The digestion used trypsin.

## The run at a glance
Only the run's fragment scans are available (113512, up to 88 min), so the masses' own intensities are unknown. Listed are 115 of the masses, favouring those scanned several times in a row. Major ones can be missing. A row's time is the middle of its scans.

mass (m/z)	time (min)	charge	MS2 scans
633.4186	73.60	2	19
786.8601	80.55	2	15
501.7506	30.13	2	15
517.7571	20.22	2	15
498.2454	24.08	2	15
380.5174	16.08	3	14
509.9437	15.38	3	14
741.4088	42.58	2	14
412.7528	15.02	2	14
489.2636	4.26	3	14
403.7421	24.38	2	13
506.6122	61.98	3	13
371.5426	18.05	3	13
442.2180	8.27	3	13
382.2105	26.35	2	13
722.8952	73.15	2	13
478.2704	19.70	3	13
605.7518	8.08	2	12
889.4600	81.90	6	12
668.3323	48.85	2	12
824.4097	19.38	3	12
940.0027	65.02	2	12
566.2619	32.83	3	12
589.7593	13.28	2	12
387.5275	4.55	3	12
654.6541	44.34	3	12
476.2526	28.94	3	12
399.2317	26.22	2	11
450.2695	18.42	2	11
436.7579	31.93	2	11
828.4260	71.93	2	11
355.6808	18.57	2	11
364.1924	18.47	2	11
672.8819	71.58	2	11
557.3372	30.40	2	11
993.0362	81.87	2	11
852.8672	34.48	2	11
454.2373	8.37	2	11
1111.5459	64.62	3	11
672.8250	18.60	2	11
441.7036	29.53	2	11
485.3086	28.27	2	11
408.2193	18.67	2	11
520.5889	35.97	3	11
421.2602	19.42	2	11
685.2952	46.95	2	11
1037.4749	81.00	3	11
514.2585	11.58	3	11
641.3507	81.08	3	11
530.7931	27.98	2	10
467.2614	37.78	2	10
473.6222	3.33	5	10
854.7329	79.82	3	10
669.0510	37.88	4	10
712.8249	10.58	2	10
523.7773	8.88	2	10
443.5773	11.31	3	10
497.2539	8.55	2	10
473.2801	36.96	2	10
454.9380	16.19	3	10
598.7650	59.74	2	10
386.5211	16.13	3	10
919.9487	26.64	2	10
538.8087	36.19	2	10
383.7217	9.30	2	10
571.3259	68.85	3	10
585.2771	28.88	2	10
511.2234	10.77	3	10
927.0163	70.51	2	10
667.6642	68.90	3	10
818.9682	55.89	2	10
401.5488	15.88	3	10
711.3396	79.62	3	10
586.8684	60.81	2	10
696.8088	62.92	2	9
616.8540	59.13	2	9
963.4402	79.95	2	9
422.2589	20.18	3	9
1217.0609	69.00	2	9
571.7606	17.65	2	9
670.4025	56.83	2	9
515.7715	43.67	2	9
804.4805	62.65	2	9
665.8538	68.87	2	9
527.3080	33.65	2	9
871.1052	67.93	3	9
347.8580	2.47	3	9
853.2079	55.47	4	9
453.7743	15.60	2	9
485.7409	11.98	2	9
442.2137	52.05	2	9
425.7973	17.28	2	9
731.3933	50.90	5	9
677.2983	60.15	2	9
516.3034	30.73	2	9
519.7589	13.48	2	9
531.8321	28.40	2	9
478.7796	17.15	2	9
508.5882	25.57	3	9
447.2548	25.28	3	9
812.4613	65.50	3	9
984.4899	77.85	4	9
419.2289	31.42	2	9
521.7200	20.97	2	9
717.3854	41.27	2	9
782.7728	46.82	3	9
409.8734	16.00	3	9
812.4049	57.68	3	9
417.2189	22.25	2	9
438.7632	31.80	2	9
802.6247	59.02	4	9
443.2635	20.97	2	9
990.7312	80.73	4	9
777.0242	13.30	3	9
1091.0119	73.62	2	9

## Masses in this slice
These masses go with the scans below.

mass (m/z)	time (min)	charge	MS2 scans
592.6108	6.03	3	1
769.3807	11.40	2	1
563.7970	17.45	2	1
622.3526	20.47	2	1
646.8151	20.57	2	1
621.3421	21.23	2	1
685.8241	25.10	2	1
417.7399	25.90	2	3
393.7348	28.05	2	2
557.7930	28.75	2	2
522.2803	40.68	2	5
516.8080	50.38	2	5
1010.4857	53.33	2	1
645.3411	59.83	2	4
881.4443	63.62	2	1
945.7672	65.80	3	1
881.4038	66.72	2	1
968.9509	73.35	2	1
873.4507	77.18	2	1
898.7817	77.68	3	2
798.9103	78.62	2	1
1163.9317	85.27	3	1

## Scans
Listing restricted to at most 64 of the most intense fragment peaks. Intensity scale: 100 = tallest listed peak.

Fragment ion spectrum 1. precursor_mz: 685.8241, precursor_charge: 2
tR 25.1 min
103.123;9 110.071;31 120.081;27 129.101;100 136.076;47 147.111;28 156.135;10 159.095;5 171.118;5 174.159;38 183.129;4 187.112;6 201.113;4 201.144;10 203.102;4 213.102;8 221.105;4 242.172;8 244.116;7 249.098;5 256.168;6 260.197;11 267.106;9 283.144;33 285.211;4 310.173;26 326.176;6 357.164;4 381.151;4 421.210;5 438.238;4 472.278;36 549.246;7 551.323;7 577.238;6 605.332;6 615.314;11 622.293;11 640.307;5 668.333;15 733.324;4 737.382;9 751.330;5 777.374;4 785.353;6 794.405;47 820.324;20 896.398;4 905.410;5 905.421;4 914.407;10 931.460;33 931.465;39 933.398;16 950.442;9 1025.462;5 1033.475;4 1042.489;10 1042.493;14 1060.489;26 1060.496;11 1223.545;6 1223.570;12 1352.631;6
Best candidate: FYEHGGELQYK, probability 99%
Labelled peaks: 110.071 is H immonium, 120.081 is F immonium, 129.101 is y1-H2O, 136.076 is Y immonium, 147.111 is y1, 249.098 is internal EH-H2O, 267.106 is internal EH, 283.144 is a2, 310.173 is y2, 381.151 is internal EHGG, 421.210 is y3-NH3, 438.238 is y3, 549.246 is a4, 551.323 is y4, 577.238 is b4, 737.382 is y6, 777.374 is y7-NH3, 794.405 is y7, 820.324 is b7, 905.410 is a8, 931.465 is y8, 933.398 is b8, 1042.493 is y9-H2O, 1060.496 is y9, 1223.570 is y10

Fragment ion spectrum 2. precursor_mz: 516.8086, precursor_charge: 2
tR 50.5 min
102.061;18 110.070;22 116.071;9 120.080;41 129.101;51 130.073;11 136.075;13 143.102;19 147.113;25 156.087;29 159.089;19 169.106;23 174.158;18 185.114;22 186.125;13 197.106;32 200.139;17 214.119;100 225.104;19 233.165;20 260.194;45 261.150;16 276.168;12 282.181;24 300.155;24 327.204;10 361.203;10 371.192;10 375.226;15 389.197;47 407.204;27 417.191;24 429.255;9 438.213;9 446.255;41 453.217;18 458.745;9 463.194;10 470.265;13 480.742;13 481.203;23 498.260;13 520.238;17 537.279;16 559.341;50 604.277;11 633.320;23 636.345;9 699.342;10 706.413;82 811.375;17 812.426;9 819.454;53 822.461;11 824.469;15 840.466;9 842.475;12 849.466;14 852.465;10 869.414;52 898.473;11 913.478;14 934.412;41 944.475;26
Best candidate: VNIFLADIK, probability 99%
Labelled peaks: 120.080 is F immonium, 129.101 is y1-H2O, 147.113 is y1, 186.125 is a2, 214.119 is b2, 260.194 is y2, 300.155 is internal LAD, 327.204 is b3, 375.226 is y3, 446.255 is y4, 559.341 is y5, 706.413 is y6

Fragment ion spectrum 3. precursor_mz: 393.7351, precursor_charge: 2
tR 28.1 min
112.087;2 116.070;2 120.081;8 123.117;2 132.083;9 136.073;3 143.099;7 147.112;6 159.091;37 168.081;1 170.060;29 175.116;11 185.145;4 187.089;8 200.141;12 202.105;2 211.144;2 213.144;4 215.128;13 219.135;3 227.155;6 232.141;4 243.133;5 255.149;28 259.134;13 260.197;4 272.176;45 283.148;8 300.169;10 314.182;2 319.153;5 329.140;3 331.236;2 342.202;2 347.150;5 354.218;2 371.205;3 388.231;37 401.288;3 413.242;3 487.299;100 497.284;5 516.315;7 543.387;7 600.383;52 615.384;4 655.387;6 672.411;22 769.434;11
Best candidate: WLVGVGR, probability 99%
Labelled peaks: 112.087 is R-NH3 immonium, 159.091 is W immonium, 232.141 is y2, 272.176 is a2, 300.169 is b2, 314.182 is y3-NH3, 371.205 is y4-NH3, 388.231 is y4, 487.299 is y5, 600.383 is y6

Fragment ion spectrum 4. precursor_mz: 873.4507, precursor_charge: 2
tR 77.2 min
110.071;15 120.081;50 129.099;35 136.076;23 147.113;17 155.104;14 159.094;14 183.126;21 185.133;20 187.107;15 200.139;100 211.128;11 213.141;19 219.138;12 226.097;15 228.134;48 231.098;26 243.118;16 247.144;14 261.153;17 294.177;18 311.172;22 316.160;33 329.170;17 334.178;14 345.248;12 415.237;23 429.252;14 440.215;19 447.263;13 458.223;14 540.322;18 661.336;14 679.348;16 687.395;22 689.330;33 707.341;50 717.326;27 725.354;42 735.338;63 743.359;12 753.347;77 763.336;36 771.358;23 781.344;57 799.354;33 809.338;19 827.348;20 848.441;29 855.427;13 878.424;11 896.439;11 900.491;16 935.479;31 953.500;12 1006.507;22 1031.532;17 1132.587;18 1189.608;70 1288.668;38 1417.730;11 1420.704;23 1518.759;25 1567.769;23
Best candidate: NITEVGTMNVFFVFK, probability 99%
Labelled peaks: 120.081 is F immonium, 147.113 is y1, 200.139 is a2, 228.134 is b2, 294.177 is y2, 311.172 is b3-H2O, 440.215 is b4-H2O, 458.223 is b4, 540.322 is y4, 687.395 is y5, 900.491 is y7, 1031.532 is y8, 1132.587 is y9, 1189.608 is y10, 1288.668 is y11, 1417.730 is y12, 1518.759 is y13

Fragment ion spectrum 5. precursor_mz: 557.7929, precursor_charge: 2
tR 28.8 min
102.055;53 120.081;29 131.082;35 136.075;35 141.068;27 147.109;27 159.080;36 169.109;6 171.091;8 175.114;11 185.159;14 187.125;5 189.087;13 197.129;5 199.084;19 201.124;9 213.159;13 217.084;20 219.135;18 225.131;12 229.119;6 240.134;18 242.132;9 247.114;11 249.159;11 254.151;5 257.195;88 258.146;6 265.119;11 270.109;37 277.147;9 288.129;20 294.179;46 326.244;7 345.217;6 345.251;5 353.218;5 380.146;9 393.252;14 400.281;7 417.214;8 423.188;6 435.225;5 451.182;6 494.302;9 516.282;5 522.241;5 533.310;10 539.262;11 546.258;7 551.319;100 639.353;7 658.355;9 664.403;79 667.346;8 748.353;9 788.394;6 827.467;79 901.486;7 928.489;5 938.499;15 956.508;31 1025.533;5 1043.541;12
Best candidate: ASEYIGTVFK, probability 99%
Labelled peaks: 102.055 is E immonium, 120.081 is F immonium, 131.082 is a2, 136.075 is Y immonium, 141.068 is b2-H2O, 189.087 is internal SE-CO, 201.124 is internal TV, 217.084 is internal SE, 240.134 is internal GTV-H2O, 258.146 is internal GTV, 270.109 is b3-H2O, 294.179 is y2, 380.146 is internal SEY, 393.252 is y3, 423.188 is a4, 435.225 is internal YIGT, 451.182 is b4, 494.302 is y4, 533.310 is y5-H2O, 546.258 is b5-H2O, 551.319 is y5, 664.403 is y6, 827.467 is y7, 938.499 is y8-H2O, 956.508 is y8, 1025.533 is y9-H2O, 1043.541 is y9

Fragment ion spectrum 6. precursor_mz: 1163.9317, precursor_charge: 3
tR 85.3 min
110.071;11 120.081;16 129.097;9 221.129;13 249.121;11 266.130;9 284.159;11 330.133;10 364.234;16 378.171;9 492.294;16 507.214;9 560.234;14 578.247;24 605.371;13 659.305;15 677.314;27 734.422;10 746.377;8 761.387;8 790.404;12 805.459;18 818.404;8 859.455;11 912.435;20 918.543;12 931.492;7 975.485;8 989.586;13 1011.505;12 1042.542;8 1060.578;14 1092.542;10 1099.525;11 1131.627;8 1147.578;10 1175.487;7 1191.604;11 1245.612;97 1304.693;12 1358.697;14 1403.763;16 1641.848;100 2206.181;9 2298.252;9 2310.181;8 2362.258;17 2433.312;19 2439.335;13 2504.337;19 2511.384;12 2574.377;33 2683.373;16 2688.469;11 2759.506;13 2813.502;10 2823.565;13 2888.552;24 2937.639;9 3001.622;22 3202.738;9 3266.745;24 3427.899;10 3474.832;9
Best candidate: TFEEAVIQGLASDGGLFIPSVIPHVSSSDLFEK, probability 90%
Labelled peaks: 110.071 is H immonium, 120.081 is F immonium, 221.129 is a2, 249.121 is b2, 284.159 is internal PSV, 330.133 is internal EEA, 378.171 is b3, 507.214 is b4, 560.234 is b5-H2O, 578.247 is b5, 659.305 is b6-H2O, 677.314 is b6, 790.404 is b7, 912.435 is y8, 975.485 is b9, 1011.505 is y9, 1245.612 is y11, 1358.697 is y12, 1641.848 is y15, 2683.373 is y26-NH3, 2813.502 is y27

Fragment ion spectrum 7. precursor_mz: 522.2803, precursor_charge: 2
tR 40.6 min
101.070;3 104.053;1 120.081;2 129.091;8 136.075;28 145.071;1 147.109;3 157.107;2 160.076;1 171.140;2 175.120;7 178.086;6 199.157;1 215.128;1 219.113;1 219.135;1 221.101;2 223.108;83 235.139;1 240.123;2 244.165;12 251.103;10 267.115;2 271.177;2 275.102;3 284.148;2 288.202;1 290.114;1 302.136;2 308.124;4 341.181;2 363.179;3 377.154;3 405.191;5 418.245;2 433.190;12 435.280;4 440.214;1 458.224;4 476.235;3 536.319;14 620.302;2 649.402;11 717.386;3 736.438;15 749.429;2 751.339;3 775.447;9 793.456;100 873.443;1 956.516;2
Best candidate: SYGSLTFLR, probability 99%
Labelled peaks: 120.081 is F immonium, 136.075 is Y immonium, 157.107 is y1-H2O, 175.120 is y1, 223.108 is a2, 251.103 is b2, 271.177 is y2-NH3, 288.202 is y2, 290.114 is b3-H2O, 308.124 is b3, 418.245 is y3-NH3, 536.319 is y4, 649.402 is y5, 736.438 is y6, 775.447 is y7-H2O, 793.456 is y7, 956.516 is y8

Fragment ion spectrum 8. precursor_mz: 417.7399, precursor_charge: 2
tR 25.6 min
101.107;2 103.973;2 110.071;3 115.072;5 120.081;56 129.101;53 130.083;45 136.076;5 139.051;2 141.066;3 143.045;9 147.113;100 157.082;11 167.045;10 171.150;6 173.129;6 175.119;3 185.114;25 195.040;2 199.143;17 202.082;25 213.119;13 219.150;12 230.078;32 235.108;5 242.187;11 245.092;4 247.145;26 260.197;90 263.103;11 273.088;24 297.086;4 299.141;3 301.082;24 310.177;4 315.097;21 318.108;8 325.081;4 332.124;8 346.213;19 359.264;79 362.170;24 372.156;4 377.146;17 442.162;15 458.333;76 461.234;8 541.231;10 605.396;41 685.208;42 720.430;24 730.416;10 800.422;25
Best candidate: NDFVVLK, probability 99%
Labelled peaks: 101.107 is K immonium, 120.081 is F immonium, 129.101 is y1-H2O, 147.113 is y1, 171.150 is internal VV-CO, 199.143 is internal VV, 202.082 is a2, 219.150 is internal FV-CO, 230.078 is b2, 235.108 is internal DF-CO, 242.187 is y2-H2O, 247.145 is internal FV, 260.197 is y2, 263.103 is internal DF, 346.213 is internal FVV, 359.264 is y3, 362.170 is internal DFV, 377.146 is b3, 458.333 is y4, 720.430 is y6

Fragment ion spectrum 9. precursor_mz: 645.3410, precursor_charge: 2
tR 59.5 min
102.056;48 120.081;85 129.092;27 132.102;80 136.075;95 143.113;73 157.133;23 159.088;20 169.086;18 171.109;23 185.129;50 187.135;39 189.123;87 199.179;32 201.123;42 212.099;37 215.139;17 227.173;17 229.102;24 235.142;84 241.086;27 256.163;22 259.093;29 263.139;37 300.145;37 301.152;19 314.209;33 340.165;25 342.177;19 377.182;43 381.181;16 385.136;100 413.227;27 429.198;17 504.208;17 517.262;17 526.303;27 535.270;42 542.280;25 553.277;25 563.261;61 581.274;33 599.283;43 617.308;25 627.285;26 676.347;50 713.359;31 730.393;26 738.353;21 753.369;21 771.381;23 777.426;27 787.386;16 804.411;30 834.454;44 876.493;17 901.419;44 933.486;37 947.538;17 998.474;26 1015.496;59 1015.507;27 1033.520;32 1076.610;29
Best candidate: IINNAFGIEEGL, probability 99%
Labelled peaks: 102.056 is E immonium, 120.081 is F immonium, 132.102 is y1, 189.123 is y2, 199.179 is a2, 227.173 is b2, 429.198 is y4-H2O, 526.303 is b5, 542.280 is y5-H2O, 617.308 is y6, 713.359 is b7-NH3, 730.393 is b7

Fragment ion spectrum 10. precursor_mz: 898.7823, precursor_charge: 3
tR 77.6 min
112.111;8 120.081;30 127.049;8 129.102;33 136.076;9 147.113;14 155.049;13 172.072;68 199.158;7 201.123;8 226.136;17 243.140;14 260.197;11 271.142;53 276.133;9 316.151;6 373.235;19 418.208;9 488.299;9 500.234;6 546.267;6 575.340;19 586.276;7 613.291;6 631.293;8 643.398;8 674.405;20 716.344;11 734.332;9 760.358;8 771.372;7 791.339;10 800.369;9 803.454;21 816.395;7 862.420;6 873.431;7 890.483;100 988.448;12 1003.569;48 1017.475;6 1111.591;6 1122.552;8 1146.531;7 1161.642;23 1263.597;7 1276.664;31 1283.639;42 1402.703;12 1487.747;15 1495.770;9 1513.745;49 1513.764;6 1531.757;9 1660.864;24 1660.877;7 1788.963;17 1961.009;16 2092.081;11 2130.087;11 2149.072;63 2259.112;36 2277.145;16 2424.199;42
Best candidate: GNVFQGMGDKPSSIDSAISEVSDLLK, probability 99%
Labelled peaks: 120.081 is F immonium, 129.102 is y1-H2O, 147.113 is y1, 172.072 is b2, 201.123 is internal SI, 260.197 is y2, 271.142 is b3, 276.133 is internal FQ, 316.151 is internal SID, 418.208 is b4, 500.234 is internal PSSID, 546.267 is b5, 575.340 is y5, 674.405 is y6, 734.332 is b7, 803.454 is y7, 890.483 is y8, 1003.569 is y9, 1161.642 is y11, 1276.664 is y12, 1660.864 is y16, 1788.963 is y17, 1961.009 is y19, 2149.072 is y21, 2259.112 is y22-H2O, 2277.145 is y22, 2424.199 is y23

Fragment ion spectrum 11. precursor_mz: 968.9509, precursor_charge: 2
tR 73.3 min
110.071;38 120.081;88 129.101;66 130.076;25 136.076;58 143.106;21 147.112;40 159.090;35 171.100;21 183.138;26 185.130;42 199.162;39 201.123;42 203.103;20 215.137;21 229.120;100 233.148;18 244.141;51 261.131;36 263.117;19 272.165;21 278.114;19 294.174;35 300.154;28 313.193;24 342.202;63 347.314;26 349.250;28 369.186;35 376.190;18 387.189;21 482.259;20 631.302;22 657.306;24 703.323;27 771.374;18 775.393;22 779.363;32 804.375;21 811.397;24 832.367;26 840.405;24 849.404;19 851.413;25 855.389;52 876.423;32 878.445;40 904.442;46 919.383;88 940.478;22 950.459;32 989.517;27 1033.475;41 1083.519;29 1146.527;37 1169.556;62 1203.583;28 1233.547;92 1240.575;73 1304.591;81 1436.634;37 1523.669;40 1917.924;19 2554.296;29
Best candidate: LDLASMASNISEM(+15.99)DFFK selected as M+2, probability 99%
Labelled peaks: 120.081 is F immonium, 129.101 is y1-H2O, 147.112 is y1, 201.123 is a2, 229.120 is b2, 300.154 is internal DLA, 342.202 is b3, 387.189 is internal DLAS, 482.259 is b5-H2O, 631.302 is b6, 703.323 is y5, 771.374 is b8-H2O, 832.367 is y6, 855.389 is y7-CH4SO, 919.383 is y7, 1146.527 is y9, 1169.556 is y10-CH4SO, 1233.547 is y10, 1304.591 is y11

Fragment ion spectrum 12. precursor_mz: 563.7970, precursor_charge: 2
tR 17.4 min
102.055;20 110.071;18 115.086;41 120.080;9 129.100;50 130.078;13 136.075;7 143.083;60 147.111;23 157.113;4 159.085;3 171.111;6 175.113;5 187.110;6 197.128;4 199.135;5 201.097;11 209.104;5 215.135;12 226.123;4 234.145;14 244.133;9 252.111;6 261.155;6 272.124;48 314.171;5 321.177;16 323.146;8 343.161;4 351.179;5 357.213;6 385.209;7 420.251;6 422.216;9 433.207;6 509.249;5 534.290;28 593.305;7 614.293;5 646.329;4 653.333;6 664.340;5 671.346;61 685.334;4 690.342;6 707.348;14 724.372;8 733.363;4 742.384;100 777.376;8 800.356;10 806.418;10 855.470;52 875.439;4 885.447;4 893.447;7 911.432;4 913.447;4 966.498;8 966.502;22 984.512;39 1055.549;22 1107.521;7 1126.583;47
Best candidate: AAEIAHNVSSK, probability 99%
Labelled peaks: 102.055 is E immonium, 110.071 is H immonium, 115.086 is a2, 143.083 is b2, 147.111 is y1, 187.110 is internal VS, 209.104 is internal AH, 234.145 is y2, 252.111 is internal HN, 272.124 is b3, 314.171 is internal AEI, 321.177 is y3, 323.146 is internal AHN, 351.179 is internal HNV, 357.213 is a4, 385.209 is b4, 422.216 is internal AHNV, 534.290 is y5, 593.305 is b6, 653.333 is y6-H2O, 671.346 is y6, 707.348 is b7, 724.372 is y7-H2O, 742.384 is y7, 806.418 is b8, 855.470 is y8, 875.439 is b9-H2O, 893.447 is b9, 966.502 is y9-H2O, 984.512 is y9, 1055.549 is y10, 1126.583 is parent

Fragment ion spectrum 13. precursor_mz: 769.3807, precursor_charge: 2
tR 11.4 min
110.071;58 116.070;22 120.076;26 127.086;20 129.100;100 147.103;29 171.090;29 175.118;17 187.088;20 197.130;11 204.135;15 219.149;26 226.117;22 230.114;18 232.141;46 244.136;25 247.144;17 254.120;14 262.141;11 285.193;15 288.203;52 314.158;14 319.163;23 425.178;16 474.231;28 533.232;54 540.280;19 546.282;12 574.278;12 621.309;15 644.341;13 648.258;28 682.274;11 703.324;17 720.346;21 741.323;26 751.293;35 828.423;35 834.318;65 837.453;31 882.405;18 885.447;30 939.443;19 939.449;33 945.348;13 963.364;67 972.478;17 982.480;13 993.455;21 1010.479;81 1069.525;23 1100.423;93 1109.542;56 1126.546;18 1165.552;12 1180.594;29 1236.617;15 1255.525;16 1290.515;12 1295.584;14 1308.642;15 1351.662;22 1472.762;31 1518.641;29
Best candidate: HLNQQFNGAVAQNP, probability 99%
Labelled peaks: 110.071 is H immonium, 116.070 is y1, 230.114 is y2, 621.309 is b5, 939.443 is b8, 982.480 is a9, 993.455 is b9-NH3, 1010.479 is b9, 1109.542 is b10, 1180.594 is b11, 1308.642 is b12

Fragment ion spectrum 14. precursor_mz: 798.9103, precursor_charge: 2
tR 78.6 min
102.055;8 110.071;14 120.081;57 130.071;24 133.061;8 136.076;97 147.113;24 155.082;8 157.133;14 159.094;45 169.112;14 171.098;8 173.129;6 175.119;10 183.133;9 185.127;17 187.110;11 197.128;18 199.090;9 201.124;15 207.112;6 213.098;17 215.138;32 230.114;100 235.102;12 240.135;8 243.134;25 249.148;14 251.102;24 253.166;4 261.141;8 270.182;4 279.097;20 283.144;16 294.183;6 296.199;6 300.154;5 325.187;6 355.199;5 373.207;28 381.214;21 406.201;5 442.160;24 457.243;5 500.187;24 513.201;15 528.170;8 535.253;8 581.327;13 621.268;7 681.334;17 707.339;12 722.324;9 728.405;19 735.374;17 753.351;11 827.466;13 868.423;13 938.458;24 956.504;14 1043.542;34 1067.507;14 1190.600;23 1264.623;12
Best candidate: ELYFSEVFSISFK selected as M+1, probability 90%
Labelled peaks: 102.055 is a1, 120.081 is F immonium, 136.076 is Y immonium, 147.113 is y1, 215.138 is a2, 243.134 is b2, 294.183 is y2, 381.214 is y3, 406.201 is b3, 535.253 is b4-H2O, 581.327 is y5, 728.405 is y6, 827.466 is y7, 868.423 is b7, 956.504 is y8, 1043.542 is y9, 1190.600 is y10

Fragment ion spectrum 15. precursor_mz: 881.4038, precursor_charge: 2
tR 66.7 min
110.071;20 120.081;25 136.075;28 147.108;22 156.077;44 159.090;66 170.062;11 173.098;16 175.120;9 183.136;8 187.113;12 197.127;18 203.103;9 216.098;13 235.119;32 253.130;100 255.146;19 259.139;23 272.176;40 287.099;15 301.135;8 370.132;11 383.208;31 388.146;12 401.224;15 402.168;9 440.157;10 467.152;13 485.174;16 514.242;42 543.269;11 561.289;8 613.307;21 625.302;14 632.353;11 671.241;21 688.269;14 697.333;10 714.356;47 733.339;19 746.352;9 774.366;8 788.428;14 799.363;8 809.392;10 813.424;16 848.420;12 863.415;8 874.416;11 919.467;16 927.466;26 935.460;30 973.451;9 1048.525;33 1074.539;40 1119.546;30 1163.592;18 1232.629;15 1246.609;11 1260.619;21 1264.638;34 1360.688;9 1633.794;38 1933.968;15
Best candidate: DGNTNWFNVTVFNPH, probability 99%
Labelled peaks: 110.071 is H immonium, 120.081 is F immonium, 156.077 is y1, 159.090 is W immonium, 216.098 is internal NT, 235.119 is y2-H2O, 253.130 is y2, 287.099 is b3, 370.132 is b4-H2O, 388.146 is b4, 514.242 is y4, 613.307 is y5, 671.241 is b6-NH3, 688.269 is b6, 697.333 is y6-NH3, 714.356 is y6, 813.424 is y7, 927.466 is y8, 1074.539 is y9, 1260.619 is y10

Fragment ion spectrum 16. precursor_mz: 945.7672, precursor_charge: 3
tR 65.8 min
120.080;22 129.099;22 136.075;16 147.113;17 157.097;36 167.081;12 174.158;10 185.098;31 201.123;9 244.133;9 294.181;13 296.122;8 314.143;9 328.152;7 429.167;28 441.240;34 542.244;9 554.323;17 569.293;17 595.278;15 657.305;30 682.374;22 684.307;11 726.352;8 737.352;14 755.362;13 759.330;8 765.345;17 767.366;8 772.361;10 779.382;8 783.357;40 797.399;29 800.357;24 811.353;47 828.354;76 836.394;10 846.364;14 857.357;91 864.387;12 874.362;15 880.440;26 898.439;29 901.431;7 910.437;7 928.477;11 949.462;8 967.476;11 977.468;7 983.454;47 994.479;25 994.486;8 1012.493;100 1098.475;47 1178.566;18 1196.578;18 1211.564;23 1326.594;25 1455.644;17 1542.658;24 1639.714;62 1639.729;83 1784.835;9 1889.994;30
Best candidate: IPTEIQDTNPSPSEDLDYYSEFFK, probability 95%
Labelled peaks: 120.080 is F immonium, 136.075 is Y immonium, 147.113 is y1, 294.181 is y2, 328.152 is internal PTE, 441.240 is b4, 542.244 is internal PSEDL, 554.323 is b5, 569.293 is internal PTEIQ, 682.374 is b6, 779.382 is b7-H2O, 797.399 is b7, 811.353 is y13-H2O^2, 880.440 is b8-H2O, 898.439 is b8, 983.454 is y7, 994.486 is b9-H2O, 1012.493 is b9, 1098.475 is y8, 1178.566 is b11-H2O, 1196.578 is b11, 1211.564 is y9, 1326.594 is y10, 1455.644 is y11, 1542.658 is y12, 1639.714 is y13

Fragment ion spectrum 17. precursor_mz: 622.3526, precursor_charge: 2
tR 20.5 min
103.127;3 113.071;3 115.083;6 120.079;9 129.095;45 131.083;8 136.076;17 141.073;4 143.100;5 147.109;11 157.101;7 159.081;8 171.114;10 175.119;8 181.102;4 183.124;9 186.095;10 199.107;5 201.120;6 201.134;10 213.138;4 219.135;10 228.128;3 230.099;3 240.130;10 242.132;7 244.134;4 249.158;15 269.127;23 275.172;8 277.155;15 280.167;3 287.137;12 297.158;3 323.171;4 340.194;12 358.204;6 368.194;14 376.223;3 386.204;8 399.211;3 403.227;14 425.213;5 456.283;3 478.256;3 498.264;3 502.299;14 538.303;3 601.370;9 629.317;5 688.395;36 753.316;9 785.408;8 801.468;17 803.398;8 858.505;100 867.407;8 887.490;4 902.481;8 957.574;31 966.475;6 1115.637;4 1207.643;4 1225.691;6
Best candidate: GAGTVGLSVVQGAK, probability 99%
Labelled peaks: 171.114 is internal GL, 201.120 is y2-NH3, 269.127 is b4-H2O, 275.172 is y3, 287.137 is b4, 368.194 is b5-H2O, 386.204 is b5, 403.227 is y4, 425.213 is b6-H2O, 502.299 is y5, 538.303 is b7-H2O, 601.370 is y6, 688.395 is y7, 801.468 is y8, 858.505 is y9, 957.574 is y10, 1115.637 is y12

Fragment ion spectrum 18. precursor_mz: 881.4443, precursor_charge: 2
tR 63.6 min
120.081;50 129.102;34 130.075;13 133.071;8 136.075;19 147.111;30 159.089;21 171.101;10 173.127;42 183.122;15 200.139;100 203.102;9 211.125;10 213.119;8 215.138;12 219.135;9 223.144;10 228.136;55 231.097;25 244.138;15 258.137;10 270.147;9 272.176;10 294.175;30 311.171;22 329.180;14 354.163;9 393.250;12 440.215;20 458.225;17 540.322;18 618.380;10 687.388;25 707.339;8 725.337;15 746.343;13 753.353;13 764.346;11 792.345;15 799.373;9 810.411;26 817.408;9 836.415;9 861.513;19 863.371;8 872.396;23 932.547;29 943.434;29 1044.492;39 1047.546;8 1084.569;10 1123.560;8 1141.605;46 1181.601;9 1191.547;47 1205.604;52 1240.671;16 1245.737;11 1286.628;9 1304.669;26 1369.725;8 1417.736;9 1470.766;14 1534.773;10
Against scan 4, the neutral mass is about 15.99 Da heavier. The peaks in common include that scan's b2, b4, y1, y4 and y5. Shifted by that mass: scan 4's y10 to 1205.604, y11 to 1304.669, y13 to 1534.773.
Best candidate: NITEVGTM(+15.99)NVFFVFK, probability 99%
Labelled peaks: 120.081 is F immonium, 129.102 is y1-H2O, 147.111 is y1, 200.139 is a2, 228.136 is b2, 311.171 is b3-H2O, 329.180 is b3, 393.250 is y3, 440.215 is b4-H2O, 458.225 is b4, 540.322 is y4, 687.388 is y5, 1047.546 is y8, 1141.605 is y10-CH4SO, 1205.604 is y10, 1240.671 is y11-CH4SO, 1304.669 is y11, 1369.725 is y12-CH4SO, 1470.766 is y13-CH4SO, 1534.773 is y13

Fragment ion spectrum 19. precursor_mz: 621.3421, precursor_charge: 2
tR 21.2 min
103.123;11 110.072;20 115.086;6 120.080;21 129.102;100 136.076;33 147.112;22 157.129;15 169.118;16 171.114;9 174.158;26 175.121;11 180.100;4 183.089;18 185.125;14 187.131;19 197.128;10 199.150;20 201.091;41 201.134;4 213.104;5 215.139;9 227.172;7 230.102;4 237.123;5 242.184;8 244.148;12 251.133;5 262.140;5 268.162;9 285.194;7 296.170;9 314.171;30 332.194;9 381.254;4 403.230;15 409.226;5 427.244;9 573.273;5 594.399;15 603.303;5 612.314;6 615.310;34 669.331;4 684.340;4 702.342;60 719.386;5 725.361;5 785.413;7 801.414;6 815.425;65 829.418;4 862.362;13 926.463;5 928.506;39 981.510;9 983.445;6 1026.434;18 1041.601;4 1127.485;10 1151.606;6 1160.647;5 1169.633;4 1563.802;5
Best candidate: EAIIISPDAGGAK, probability 99%
Labelled peaks: 129.102 is y1-H2O, 147.112 is y1, 314.171 is b3, 332.194 is y4, 403.230 is y5, 615.310 is y7, 702.342 is y8, 815.425 is y9, 928.506 is y10, 1041.601 is y11

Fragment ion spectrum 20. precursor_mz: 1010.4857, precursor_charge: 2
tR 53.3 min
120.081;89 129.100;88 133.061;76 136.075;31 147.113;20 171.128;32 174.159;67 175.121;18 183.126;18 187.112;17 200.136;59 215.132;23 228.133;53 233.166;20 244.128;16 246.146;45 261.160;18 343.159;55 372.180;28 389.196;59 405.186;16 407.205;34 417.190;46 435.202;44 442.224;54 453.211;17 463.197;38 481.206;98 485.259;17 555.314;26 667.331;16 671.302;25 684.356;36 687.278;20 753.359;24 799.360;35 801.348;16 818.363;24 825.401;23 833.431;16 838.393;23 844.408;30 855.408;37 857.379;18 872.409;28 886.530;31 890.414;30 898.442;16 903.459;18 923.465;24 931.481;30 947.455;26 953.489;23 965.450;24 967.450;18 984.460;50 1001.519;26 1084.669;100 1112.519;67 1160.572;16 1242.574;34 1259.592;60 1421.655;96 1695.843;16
Best candidate: unidentified

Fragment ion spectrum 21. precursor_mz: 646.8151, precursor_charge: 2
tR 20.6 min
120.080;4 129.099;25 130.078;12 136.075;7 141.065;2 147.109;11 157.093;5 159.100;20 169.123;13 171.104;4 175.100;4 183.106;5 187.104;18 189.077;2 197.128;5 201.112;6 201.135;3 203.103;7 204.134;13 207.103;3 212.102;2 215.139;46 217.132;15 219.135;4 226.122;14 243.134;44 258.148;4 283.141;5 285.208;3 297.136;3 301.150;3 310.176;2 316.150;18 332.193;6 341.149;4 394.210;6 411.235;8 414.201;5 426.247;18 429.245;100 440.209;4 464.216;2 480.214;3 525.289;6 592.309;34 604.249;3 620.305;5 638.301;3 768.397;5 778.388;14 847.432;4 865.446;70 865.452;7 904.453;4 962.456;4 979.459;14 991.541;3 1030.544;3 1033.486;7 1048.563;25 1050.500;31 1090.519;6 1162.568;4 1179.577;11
Best candidate: LEANSWYPQGK, probability 99%
Labelled peaks: 136.075 is Y immonium, 204.134 is y2, 215.139 is a2, 243.134 is b2, 283.141 is internal PQG, 332.193 is y3, 411.235 is y4-H2O, 429.245 is y4, 592.309 is y5, 638.301 is parent-NH3^2, 778.388 is y6, 979.459 is y8, 1050.500 is y9
Likely also present: SVEIPNEVPPGR (2+, m/z 647.34): 316.150 is b3, 426.247 is y4, 768.397 is y7, 865.452 is y8

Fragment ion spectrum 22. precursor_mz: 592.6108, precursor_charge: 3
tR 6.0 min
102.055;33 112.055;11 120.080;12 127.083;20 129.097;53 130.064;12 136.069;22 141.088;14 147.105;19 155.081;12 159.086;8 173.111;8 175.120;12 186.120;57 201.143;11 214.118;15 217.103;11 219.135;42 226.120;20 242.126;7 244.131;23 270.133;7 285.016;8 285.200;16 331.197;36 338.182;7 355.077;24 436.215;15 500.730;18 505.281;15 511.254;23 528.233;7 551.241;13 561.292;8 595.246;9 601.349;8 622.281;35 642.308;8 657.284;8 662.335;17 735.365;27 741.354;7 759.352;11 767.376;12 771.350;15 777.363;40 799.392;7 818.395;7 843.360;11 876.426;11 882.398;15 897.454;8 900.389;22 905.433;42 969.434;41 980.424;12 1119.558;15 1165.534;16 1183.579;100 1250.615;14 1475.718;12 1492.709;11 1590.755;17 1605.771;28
Best candidate: DKPATEEEVDTTEPSK, probability 99%
Labelled peaks: 102.055 is E immonium, 226.120 is b2-H2O, 244.131 is b2, 331.197 is y3, 561.292 is y5, 642.308 is b6, 662.335 is y6, 759.352 is y7-H2O, 771.350 is b7, 777.363 is y7, 876.426 is y8, 900.389 is b8

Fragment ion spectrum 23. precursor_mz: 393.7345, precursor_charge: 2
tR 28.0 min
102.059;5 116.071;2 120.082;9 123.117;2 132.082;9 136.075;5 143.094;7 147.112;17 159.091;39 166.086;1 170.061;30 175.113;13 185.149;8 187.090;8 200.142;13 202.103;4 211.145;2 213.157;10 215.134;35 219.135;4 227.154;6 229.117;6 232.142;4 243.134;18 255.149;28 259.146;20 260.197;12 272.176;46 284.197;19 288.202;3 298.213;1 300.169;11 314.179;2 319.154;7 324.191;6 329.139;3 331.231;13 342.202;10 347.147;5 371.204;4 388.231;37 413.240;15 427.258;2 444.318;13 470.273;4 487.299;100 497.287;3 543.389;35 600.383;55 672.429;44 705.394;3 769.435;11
Same precursor as scan 3 and at about the same time. Shared peaks include scan 3's b2, y2, y4, y5 and y6.
Best candidate: WLVGVGR, probability 95%
Labelled peaks: 159.091 is W immonium, 232.142 is y2, 272.176 is a2, 300.169 is b2, 314.179 is y3-NH3, 371.204 is y4-NH3, 388.231 is y4, 470.273 is y5-NH3, 487.299 is y5, 600.383 is y6

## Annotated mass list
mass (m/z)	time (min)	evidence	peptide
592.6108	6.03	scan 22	DKPATEEEVDTTEPSK
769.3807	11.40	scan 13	HLNQQFNGAVAQNP
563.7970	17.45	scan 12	AAEIAHNVSSK
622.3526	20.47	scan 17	GAGTVGLSVVQGAK
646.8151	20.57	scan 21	LEANSWYPQGK
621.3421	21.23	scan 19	EAIIISPDAGGAK
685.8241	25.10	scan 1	FYEHGGELQYK
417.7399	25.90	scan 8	NDFVVLK
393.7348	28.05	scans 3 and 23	WLVGVGR
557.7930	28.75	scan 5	ASEYIGTVFK
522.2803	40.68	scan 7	SYGSLTFLR
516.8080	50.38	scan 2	VNIFLADIK
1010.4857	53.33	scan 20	unknown
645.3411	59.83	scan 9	IINNAFGIEEGL
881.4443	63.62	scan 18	NITEVGTM(+15.99)NVFFVFK
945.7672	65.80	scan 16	IPTEIQDTNPSPSEDLDYYSEFFK
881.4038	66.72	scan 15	DGNTNWFNVTVFNPH
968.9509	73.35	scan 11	LDLASMASNISEM(+15.99)DFFK selected as M+2
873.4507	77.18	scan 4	NITEVGTMNVFFVFK
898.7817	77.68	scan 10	GNVFQGMGDKPSSIDSAISEVSDLLK
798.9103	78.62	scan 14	ELYFSEVFSISFK selected as M+1
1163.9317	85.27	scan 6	TFEEAVIQGLASDGGLFIPSVIPHVSSSDLFEK